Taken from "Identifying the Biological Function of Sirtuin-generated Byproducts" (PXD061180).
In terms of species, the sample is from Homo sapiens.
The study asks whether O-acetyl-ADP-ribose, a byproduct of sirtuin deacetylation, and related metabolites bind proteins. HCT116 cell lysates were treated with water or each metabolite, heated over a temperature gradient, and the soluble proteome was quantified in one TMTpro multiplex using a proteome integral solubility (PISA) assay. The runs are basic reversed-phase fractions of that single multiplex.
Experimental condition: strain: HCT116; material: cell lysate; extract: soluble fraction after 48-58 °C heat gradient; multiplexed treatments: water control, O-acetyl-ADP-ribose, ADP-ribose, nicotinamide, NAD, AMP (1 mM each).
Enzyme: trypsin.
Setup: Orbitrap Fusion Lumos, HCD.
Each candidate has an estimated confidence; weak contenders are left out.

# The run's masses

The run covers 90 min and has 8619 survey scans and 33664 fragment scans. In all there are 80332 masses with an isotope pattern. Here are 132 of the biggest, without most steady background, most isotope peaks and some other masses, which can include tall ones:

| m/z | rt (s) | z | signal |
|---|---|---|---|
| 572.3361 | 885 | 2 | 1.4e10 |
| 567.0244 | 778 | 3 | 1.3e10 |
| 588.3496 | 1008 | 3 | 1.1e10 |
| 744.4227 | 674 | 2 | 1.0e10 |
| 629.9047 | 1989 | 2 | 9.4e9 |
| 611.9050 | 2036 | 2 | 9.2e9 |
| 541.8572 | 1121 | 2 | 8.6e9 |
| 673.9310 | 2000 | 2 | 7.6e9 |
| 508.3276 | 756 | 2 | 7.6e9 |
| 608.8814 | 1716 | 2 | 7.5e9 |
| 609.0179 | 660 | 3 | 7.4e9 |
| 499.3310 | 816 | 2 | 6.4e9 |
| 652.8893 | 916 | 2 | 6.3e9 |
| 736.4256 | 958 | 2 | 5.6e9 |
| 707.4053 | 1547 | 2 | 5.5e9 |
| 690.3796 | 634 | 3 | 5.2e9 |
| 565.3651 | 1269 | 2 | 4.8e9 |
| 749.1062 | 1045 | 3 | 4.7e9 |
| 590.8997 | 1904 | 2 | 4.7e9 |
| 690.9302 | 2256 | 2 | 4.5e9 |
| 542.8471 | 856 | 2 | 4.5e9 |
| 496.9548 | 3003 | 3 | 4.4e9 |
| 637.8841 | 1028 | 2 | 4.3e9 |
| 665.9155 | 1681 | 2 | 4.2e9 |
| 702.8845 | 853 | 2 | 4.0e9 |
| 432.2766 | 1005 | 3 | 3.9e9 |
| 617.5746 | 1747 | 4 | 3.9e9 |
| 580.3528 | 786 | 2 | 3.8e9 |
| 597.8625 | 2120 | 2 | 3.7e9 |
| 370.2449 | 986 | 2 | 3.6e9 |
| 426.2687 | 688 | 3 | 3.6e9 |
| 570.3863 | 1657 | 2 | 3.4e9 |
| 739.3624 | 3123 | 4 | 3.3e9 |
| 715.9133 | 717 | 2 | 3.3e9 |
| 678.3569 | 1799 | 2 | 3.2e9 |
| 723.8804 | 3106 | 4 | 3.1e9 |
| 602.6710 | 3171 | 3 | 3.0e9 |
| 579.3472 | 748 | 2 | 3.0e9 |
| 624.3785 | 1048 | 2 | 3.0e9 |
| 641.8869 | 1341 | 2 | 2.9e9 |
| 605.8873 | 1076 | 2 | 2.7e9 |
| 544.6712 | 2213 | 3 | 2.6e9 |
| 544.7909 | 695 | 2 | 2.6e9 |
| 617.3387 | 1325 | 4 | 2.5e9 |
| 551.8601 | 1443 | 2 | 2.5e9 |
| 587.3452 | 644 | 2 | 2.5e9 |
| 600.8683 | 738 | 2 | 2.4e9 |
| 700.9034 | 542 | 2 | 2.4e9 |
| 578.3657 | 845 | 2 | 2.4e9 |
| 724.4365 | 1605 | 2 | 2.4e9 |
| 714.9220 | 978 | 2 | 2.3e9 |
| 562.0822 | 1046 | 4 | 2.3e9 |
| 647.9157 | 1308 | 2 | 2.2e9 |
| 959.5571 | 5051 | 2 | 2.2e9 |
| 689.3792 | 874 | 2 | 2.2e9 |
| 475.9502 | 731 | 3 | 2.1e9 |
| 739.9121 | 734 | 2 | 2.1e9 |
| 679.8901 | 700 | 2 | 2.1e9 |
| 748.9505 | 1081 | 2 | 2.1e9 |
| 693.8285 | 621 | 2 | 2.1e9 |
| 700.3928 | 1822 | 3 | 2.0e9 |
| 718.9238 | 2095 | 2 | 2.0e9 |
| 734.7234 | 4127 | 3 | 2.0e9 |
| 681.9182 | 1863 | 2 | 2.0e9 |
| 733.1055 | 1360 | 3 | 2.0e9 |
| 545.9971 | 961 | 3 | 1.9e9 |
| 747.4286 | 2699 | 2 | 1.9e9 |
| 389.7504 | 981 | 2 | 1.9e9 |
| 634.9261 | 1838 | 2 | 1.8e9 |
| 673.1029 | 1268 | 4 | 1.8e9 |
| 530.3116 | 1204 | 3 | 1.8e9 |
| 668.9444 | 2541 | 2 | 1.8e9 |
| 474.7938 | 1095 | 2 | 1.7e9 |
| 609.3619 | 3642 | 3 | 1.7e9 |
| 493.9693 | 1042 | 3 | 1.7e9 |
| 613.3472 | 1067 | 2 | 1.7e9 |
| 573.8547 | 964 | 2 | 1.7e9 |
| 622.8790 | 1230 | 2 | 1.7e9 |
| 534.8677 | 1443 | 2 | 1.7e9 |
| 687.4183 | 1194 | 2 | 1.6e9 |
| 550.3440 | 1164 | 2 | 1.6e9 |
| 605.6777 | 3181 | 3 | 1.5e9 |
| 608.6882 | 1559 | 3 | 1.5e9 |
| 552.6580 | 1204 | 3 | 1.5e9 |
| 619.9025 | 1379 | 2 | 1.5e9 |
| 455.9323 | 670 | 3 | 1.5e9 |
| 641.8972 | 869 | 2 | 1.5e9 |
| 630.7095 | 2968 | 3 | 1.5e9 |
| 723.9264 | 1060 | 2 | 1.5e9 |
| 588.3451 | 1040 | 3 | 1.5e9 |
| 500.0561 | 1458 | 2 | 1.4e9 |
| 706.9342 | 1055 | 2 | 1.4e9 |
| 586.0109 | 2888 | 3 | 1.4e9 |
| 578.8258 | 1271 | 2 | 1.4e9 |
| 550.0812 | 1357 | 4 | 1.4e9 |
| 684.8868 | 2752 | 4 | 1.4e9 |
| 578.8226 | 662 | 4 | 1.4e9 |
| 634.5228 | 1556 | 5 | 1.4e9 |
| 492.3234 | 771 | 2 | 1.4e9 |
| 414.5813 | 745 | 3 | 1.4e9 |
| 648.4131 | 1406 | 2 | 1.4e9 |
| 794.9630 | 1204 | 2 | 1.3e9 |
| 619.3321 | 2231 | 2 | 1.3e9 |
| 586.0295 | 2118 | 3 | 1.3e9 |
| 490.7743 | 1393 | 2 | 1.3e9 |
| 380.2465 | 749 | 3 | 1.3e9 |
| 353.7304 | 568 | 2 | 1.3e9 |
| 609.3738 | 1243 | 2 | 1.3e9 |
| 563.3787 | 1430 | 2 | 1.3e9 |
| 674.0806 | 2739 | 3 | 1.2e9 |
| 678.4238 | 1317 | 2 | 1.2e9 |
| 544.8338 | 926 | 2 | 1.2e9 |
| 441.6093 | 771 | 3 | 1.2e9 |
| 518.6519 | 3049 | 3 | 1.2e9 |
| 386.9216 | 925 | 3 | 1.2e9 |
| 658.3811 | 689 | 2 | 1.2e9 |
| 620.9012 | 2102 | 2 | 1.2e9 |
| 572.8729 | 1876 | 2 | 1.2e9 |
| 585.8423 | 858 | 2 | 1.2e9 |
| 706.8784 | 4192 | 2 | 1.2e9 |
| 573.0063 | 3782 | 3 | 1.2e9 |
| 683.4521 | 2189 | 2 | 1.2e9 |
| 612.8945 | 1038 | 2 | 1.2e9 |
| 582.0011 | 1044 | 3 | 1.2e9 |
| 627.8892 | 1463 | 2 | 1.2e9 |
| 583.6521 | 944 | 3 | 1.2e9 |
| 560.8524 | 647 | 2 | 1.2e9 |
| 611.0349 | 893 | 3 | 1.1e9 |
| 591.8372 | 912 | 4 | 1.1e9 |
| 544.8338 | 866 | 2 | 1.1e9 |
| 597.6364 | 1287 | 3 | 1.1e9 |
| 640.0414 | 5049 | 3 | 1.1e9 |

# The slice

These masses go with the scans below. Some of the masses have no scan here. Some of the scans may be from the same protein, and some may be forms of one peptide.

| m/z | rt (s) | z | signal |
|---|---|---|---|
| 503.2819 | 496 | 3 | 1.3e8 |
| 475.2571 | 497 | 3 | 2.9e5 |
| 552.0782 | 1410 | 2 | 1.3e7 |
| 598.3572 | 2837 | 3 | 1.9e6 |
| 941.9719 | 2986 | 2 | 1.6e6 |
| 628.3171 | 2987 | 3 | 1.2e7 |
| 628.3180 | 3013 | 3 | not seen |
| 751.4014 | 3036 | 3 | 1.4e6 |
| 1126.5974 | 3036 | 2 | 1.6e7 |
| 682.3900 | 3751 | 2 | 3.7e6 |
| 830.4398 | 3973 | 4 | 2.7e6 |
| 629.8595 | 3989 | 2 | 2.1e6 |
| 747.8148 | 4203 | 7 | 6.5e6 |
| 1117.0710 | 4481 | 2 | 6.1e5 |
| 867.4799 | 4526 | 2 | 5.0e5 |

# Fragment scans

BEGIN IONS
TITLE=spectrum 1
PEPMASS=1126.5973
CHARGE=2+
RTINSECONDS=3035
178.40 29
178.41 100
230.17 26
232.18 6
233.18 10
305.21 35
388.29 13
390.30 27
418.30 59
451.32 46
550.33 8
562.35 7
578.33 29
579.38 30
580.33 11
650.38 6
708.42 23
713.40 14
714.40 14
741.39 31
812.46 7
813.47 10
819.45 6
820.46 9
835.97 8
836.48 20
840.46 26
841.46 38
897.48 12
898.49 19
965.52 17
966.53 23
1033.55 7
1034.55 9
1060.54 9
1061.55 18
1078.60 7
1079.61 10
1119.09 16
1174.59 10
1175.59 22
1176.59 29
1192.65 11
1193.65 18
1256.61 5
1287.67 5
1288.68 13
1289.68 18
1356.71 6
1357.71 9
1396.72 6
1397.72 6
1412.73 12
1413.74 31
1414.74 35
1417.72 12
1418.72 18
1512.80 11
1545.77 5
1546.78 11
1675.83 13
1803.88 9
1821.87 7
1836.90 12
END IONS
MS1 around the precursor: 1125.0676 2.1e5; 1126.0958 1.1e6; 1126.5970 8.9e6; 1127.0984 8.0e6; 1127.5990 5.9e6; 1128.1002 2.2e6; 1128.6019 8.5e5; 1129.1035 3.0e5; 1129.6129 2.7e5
Marked peaks: 451.32 -> y1; 579.38 -> y2; 708.42 -> y3; 836.48 -> y4; 965.52 -> y5; 1078.60 -> y6; 1192.65 -> y7; 1412.73 -> y9; 418.30 -> b1; 578.33 -> b2; 741.39 -> b3; 840.46 -> b4; 897.48 -> b5; 1060.54 -> b6; 1174.59 -> b7; 1287.67 -> b8; 562.35 -> y2-NH3; 819.45 -> y4-NH3; 390.30 -> a1; 550.33 -> a2; 713.40 -> a3; 812.46 -> a4; 305.21 -> cleaved tag
Interpretation: [+304.2071]-LC[+57.0215]YVGYNIEQEQK[+304.2071] (0.99)
From: Actin-related protein 2 (ACTR2, P61160)

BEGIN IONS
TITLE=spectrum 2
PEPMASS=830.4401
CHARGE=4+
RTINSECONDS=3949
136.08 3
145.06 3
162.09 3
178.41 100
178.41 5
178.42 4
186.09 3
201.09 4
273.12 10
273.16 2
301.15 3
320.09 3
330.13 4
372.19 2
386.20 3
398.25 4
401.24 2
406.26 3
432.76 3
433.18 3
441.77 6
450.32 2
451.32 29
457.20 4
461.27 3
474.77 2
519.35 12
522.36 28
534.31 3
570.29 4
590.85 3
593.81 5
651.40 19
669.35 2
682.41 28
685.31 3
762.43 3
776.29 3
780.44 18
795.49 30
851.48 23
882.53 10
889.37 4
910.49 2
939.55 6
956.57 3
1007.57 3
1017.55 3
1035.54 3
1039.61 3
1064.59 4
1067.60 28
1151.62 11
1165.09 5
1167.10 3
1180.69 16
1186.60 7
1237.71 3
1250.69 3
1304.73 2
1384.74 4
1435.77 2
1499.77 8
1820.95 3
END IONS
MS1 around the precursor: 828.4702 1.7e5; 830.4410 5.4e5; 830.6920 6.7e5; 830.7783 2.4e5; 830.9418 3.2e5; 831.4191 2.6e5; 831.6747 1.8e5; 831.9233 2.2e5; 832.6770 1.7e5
Marked peaks: 451.32 -> y1; 522.36 -> y2; 651.40 -> y3; 780.44 -> y4; 851.48 -> y5; 1007.57 -> y7; 1064.59 -> y8; 1151.62 -> y9; 1250.69 -> y10; 910.49 -> y16++; 406.26 -> b1; 519.35 -> b2; 682.41 -> b3; 795.49 -> b4; 882.53 -> b5; 939.55 -> b6; 1067.60 -> b7; 1180.69 -> b8; 1237.71 -> b9; 1384.74 -> b10; 1499.77 -> b11; 762.43 -> y4-H2O; 1435.77 -> b11-CH4SO; 1039.61 -> a7; 145.06 -> SG internal; 186.09 -> GQ internal; 201.09 -> AE internal; 273.12 -> SGQ internal; 301.15 -> VSGG internal; 320.09 -> GM[+15.9949]D internal; 330.13 -> AEE internal; 386.20 -> ISGQ internal; 433.18 -> IGM[+15.9949]D internal; 457.20 -> PSSGQ internal; 570.29 -> PSSGQL internal; 136.08 -> imm(Y)
Interpretation: [+304.2071]-TIYISGQIGM[+15.9949]DPSSGQLVSGGVAEEAK[+304.2071] (0.99)
From: 2-iminobutanoate/2-iminopropanoate deaminase (RIDA, P52758)

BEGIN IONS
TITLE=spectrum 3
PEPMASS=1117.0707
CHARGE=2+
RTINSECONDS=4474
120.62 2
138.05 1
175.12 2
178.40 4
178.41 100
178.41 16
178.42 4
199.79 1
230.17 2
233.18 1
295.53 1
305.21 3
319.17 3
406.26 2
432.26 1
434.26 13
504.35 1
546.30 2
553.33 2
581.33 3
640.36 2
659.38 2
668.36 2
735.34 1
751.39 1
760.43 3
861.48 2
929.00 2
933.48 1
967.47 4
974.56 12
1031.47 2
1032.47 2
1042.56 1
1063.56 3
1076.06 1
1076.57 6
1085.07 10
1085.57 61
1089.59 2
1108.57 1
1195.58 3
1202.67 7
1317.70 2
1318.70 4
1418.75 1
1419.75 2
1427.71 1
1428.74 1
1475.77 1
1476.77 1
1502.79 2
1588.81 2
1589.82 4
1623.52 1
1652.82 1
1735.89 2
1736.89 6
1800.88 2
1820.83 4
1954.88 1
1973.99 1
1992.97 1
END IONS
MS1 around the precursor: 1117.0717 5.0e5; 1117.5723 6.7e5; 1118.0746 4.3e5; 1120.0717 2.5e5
Marked peaks: 175.12 -> y1; 319.17 -> y3; 432.26 -> y4; 546.30 -> y5; 659.38 -> y6; 760.43 -> y7; 861.48 -> y8; 974.56 -> y9; 1089.59 -> y10; 1202.67 -> y11; 1317.70 -> y12; 1418.75 -> y13; 1652.82 -> y15; 434.26 -> b1; 581.33 -> b2; 668.36 -> b3; 1031.47 -> b6; 1588.81 -> y15-CH4SO; 1735.89 -> y16-CH4SO; 751.39 -> b4-CH4SO; 967.47 -> b6-CH4SO; 1195.58 -> b8-CH4SO; 406.26 -> a1; 553.33 -> a2; 640.36 -> a3; 1085.07 -> parent-CH4SO++; 305.21 -> cleaved tag; 1032.47 -> b6 isotope; 1318.70 -> y12 isotope; 1419.75 -> y13 isotope
Interpretation: [+304.2071]-EFSM[+15.9949]TDIDLTTLNISGR (0.99)
From: GA-binding protein alpha chain (GABPA, Q06546)

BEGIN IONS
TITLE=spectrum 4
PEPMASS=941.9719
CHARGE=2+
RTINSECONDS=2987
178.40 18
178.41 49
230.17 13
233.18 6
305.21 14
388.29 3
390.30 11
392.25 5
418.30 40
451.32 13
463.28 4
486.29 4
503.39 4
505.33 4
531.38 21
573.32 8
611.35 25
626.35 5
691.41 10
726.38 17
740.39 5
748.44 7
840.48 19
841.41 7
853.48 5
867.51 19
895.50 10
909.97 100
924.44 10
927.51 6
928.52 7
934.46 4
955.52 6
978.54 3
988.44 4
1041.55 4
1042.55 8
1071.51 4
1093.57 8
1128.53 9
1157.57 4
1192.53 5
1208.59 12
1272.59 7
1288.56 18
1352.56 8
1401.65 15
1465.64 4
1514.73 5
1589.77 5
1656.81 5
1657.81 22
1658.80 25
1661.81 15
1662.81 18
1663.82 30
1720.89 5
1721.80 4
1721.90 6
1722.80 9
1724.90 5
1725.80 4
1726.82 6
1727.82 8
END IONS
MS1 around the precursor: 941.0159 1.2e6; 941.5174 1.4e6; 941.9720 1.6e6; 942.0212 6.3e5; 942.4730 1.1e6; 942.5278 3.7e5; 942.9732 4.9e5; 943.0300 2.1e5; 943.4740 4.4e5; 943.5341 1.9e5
Marked peaks: 451.32 -> y1; 611.35 -> y2; 726.38 -> y3; 841.41 -> y4; 988.44 -> y5; 1192.53 -> y7; 1352.56 -> y8; 1465.64 -> y9; 418.30 -> b1; 531.38 -> b2; 691.41 -> b3; 748.44 -> b4; 895.50 -> b5; 1157.57 -> b7; 1272.59 -> b8; 924.44 -> y5-CH4SO; 1071.51 -> y6-CH4SO; 1128.53 -> y7-CH4SO; 1288.56 -> y8-CH4SO; 1401.65 -> y9-CH4SO; 978.54 -> b6-CH4SO; 1093.57 -> b7-CH4SO; 1208.59 -> b8-CH4SO; 390.30 -> a1; 503.39 -> a2; 867.51 -> a5; 909.97 -> parent-CH4SO++; 305.21 -> cleaved tag
Interpretation: [+304.2071]-LIC[+57.0215]GFM[+15.9949]DDC[+57.0215]K[+304.2071] (0.99)
From: Golgi apparatus protein 1 (GLG1, Q92896)

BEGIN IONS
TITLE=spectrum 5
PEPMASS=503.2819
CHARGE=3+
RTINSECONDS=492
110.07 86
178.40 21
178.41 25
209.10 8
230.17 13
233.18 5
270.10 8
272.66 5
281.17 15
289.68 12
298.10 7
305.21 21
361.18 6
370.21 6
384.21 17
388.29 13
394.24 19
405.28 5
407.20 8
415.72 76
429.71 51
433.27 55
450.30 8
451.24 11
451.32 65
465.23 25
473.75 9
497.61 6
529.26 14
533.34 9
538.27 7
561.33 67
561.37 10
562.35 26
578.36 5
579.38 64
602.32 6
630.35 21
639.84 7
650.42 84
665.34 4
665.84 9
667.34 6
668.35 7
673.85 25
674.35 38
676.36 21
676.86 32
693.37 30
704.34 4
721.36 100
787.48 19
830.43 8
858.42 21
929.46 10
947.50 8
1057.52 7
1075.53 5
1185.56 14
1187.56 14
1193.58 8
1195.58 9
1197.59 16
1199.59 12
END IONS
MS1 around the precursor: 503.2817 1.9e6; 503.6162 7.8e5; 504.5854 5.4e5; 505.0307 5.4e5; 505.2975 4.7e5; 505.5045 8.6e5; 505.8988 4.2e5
Marked peaks: 451.32 -> y1; 579.38 -> y2; 650.42 -> y3; 787.48 -> y4; 394.24 -> y4++; 947.50 -> y5; 433.27 -> b1; 561.33 -> b2; 721.36 -> b3; 858.42 -> b4; 429.71 -> b4++; 929.46 -> b5; 465.23 -> b5++; 1057.52 -> b6; 529.26 -> b6++; 561.37 -> y2-H2O; 562.35 -> y2-NH3; 704.34 -> b3-NH3; 405.28 -> a1; 533.34 -> a2; 693.37 -> a3; 830.43 -> a4; 497.61 -> parent-NH3+++; 209.10 -> HA internal; 270.10 -> C[+57.0215]H-CO internal; 298.10 -> C[+57.0215]H internal; 110.07 -> imm(H); 305.21 -> cleaved tag
Interpretation: [+304.2071]-QQC[+57.0215]HAQK[+304.2071] (0.99)
From: Carboxymethylenebutenolidase homolog (CMBL, Q96DG6)

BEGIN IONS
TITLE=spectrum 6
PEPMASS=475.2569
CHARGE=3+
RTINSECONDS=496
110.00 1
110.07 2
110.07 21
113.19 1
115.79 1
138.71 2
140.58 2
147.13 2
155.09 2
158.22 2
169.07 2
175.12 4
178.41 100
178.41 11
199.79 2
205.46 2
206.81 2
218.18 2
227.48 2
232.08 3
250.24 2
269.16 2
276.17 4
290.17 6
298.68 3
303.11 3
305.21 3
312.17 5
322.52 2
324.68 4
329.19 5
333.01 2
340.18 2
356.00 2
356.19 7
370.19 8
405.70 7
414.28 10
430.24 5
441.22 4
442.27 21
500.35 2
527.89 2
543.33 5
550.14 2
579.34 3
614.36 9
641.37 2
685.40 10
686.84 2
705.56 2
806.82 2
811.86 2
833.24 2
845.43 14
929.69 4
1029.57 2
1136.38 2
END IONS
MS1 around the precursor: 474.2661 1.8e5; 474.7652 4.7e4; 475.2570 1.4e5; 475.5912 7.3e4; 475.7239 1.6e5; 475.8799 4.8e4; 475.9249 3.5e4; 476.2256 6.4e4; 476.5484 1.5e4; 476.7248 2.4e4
Marked peaks: 175.12 -> y1; 329.19 -> y3; 430.24 -> y4; 543.33 -> y5; 614.36 -> y6; 685.40 -> y7; 845.43 -> y8; 442.27 -> b1; 579.34 -> b2; 290.17 -> b2++; 370.19 -> b3++; 405.70 -> b4++; 441.22 -> b5++; 312.17 -> y3-NH3; 298.68 -> y6-H2O++; 414.28 -> a1; 232.08 -> C[+57.0215]A internal; 303.11 -> C[+57.0215]AA internal; 110.07 -> imm(H); 305.21 -> cleaved tag
Interpretation: [+304.2071]-HHC[+57.0215]AAITPGR (0.99)
From: Golgi apparatus protein 1 (GLG1, Q92896)

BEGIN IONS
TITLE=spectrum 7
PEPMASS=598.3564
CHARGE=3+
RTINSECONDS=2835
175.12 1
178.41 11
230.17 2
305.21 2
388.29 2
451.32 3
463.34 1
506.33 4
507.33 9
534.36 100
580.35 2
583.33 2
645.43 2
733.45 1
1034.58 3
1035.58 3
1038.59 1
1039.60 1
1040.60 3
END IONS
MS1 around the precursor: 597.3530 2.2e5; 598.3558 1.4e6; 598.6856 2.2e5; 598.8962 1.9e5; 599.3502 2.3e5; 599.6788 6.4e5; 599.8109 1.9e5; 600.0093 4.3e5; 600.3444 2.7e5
Marked peaks: 451.32 -> y1; 733.45 -> y5; 1034.58 -> y8; 645.43 -> b3; 305.21 -> cleaved tag; 1035.58 -> y8 isotope
Interpretation: [+304.2071]-NIILM[+15.9949]GPPGAGK[+304.2071] as its M+1 isotope (0.35); or [+304.2071]-N[+0.9840]IILM[+15.9949]GPPGAGK[+304.2071] (0.10); or none of these (0.55)
From: Threonine synthase-like 1 (THNSL1, Q8IYQ7), if the peptide is right

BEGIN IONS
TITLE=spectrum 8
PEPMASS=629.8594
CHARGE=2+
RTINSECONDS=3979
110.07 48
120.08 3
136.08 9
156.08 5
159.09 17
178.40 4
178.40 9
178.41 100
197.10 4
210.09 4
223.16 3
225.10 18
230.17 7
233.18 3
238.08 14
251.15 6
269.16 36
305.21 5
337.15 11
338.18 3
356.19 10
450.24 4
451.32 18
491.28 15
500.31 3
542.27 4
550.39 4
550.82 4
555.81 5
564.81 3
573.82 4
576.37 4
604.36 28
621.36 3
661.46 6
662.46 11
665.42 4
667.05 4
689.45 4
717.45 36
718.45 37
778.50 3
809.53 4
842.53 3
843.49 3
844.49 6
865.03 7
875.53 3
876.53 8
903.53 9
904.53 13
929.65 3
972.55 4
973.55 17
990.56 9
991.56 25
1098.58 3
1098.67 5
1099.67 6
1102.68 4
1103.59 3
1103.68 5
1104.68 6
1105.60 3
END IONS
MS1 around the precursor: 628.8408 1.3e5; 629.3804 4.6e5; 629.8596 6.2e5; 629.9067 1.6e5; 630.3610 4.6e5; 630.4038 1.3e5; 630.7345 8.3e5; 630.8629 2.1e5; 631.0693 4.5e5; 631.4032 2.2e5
Marked peaks: 269.16 -> y2; 356.19 -> y3; 542.27 -> y4; 491.28 -> b2; 604.36 -> b3; 717.45 -> b4; 903.53 -> b5; 990.56 -> b6; 251.15 -> y2-H2O; 338.18 -> y3-H2O; 972.55 -> b6-H2O; 576.37 -> a3; 689.45 -> a4; 875.53 -> a5; 110.07 -> imm(H); 159.09 -> imm(W); 305.21 -> cleaved tag
Interpretation: [+304.2071]-GEILWSHL (0.98)
From: GA-binding protein alpha chain (GABPA, Q06546)

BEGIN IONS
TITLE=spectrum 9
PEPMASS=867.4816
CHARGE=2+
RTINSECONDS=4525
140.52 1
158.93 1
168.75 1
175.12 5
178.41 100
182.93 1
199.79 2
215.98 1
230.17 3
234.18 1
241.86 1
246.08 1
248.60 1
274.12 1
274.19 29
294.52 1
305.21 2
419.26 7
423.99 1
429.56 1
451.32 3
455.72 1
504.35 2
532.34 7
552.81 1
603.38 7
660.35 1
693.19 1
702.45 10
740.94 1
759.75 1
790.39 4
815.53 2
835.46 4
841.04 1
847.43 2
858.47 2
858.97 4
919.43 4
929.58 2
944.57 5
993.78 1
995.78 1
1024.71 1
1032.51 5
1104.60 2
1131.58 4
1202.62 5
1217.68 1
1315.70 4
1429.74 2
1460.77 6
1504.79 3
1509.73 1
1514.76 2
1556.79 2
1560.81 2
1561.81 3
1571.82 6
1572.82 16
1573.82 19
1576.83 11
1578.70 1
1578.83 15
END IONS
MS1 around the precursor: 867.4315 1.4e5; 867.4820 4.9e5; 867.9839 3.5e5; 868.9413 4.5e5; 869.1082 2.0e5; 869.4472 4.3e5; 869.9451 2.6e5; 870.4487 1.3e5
Marked peaks: 175.12 -> y1; 274.19 -> y2; 790.39 -> y6; 919.43 -> y7; 1032.51 -> y8; 1131.58 -> y9; 1202.62 -> y10; 1315.70 -> y11; 419.26 -> b1; 532.34 -> b2; 603.38 -> b3; 702.45 -> b4; 815.53 -> b5; 944.57 -> b6; 1104.60 -> b7; 1217.68 -> b8; 1460.77 -> b10; 504.35 -> a2; 858.47 -> parent-H2O++; 858.97 -> parent-NH3++; 305.21 -> cleaved tag
Interpretation: [+304.2071]-NLAVLEC[+57.0215]LQDVR (0.99)
From: Golgi apparatus protein 1 (GLG1, Q92896)

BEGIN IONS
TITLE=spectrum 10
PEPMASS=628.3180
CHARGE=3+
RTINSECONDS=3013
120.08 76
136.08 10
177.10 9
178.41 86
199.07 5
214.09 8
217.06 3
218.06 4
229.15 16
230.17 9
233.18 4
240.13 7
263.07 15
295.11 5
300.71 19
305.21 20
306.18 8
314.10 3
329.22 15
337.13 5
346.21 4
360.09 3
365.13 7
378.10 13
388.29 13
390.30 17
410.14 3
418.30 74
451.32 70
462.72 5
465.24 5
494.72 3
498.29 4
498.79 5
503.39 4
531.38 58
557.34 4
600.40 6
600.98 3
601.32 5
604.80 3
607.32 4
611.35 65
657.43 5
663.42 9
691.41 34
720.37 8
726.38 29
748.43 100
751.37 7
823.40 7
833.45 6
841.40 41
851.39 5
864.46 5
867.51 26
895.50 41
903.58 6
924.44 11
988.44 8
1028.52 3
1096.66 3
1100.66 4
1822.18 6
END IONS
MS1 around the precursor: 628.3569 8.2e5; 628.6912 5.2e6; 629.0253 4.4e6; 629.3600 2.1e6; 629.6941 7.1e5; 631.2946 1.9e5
The same neutral mass as scan 4, at another charge and at about the same time. Shared peaks include that scan's b3, b4, b5, y1, y2, y3, y4 and y5.
Marked peaks: 451.32 -> y1; 611.35 -> y2; 306.18 -> y2++; 726.38 -> y3; 841.40 -> y4; 988.44 -> y5; 494.72 -> y5++; 418.30 -> b1; 531.38 -> b2; 691.41 -> b3; 748.43 -> b4; 895.50 -> b5; 823.40 -> y4-H2O; 924.44 -> y5-CH4SO; 462.72 -> y5-CH4SO++; 390.30 -> a1; 503.39 -> a2; 663.42 -> a3; 867.51 -> a5; 218.06 -> C[+57.0215]G internal; 263.07 -> M[+15.9949]D internal; 295.11 -> FM[+15.9949] internal; 365.13 -> C[+57.0215]GF internal; 378.10 -> M[+15.9949]DD internal; 410.14 -> FM[+15.9949]D internal; 120.08 -> imm(F); 305.21 -> cleaved tag
Interpretation: [+304.2071]-LIC[+57.0215]GFM[+15.9949]DDC[+57.0215]K[+304.2071] (0.99)
From: Golgi apparatus protein 1 (GLG1, Q92896)

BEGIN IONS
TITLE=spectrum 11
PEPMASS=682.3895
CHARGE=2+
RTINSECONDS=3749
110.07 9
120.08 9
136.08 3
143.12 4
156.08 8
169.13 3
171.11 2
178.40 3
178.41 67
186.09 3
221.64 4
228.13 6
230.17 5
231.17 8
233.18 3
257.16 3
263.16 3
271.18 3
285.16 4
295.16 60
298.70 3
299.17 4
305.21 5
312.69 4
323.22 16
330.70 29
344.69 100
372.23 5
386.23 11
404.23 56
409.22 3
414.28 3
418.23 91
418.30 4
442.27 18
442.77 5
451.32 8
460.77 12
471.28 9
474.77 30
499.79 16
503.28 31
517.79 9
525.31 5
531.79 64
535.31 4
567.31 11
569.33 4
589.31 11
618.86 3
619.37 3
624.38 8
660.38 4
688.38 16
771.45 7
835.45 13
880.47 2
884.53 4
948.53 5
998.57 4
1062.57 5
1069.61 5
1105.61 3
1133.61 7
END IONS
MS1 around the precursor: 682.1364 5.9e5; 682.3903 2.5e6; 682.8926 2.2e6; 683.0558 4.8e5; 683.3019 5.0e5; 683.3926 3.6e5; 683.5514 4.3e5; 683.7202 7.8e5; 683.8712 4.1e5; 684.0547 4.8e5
Marked peaks: 231.17 -> y2; 442.27 -> b1; 589.31 -> b2; 688.38 -> b3; 835.45 -> b4; 948.53 -> b5; 474.77 -> b5++; 503.28 -> b6++; 1062.57 -> b7; 531.79 -> b7++; 1133.61 -> b8; 567.31 -> b8++; 525.31 -> b2-CH4SO; 624.38 -> b3-CH4SO; 771.45 -> b4-CH4SO; 884.53 -> b5-CH4SO; 998.57 -> b7-CH4SO; 1069.61 -> b8-CH4SO; 414.28 -> a1; 660.38 -> a3; 1105.61 -> a8; 186.09 -> GGA internal; 228.13 -> LGG internal; 285.16 -> GGAV internal; 299.17 -> LGGA internal; 110.07 -> imm(H); 120.08 -> imm(F); 305.21 -> cleaved tag
Interpretation: [+304.2071]-HM[+15.9949]VFLGGAVL (0.99)
From: Actin-related protein 2 (ACTR2, P61160)

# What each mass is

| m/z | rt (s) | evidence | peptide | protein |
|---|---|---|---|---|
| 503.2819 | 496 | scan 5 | [+304.2071]-QQC[+57.0215]HAQK[+304.2071] | CMBL |
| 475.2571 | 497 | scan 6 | [+304.2071]-HHC[+57.0215]AAITPGR | GLG1 |
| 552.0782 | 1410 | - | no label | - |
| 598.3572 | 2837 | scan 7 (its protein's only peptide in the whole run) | [+304.2071]-NIILM[+15.9949]GPPGAGK[+304.2071] as its M+1 isotope (only a guess) | THNSL1, if the peptide is right (rests on one peptide) |
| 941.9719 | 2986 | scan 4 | [+304.2071]-LIC[+57.0215]GFM[+15.9949]DDC[+57.0215]K[+304.2071] | GLG1 |
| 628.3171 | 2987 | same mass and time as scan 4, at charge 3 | [+304.2071]-LIC[+57.0215]GFM[+15.9949]DDC[+57.0215]K[+304.2071] | GLG1 |
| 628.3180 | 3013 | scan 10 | [+304.2071]-LIC[+57.0215]GFM[+15.9949]DDC[+57.0215]K[+304.2071] | GLG1 |
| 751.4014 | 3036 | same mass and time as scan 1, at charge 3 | [+304.2071]-LC[+57.0215]YVGYNIEQEQK[+304.2071] | ACTR2 |
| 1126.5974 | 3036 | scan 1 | [+304.2071]-LC[+57.0215]YVGYNIEQEQK[+304.2071] | ACTR2 |
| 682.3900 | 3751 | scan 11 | [+304.2071]-HM[+15.9949]VFLGGAVL | ACTR2 |
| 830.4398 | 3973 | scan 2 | [+304.2071]-TIYISGQIGM[+15.9949]DPSSGQLVSGGVAEEAK[+304.2071] | RIDA |
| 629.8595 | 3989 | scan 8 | [+304.2071]-GEILWSHL | GABPA |
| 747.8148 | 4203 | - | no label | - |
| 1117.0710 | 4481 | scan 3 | [+304.2071]-EFSM[+15.9949]TDIDLTTLNISGR | GABPA |
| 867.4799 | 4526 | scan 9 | [+304.2071]-NLAVLEC[+57.0215]LQDVR | GLG1 |

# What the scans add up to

- Scans 1 and 11: 2 peptides of Actin-related protein 2 (ACTR2, P61160). These scans cover residues 220-232 and 352-361 of its 394 residues.
- Scans 3 and 8: 2 peptides of GA-binding protein alpha chain (GABPA, Q06546). These scans cover residues 204-220 and 237-244 of its 454 residues.
- Scans 4, 6, 9 and 10: 3 peptides of Golgi apparatus protein 1 (GLG1, Q92896). These scans cover residues 134-145, 233-242 and 1077-1086 of its 1179 residues.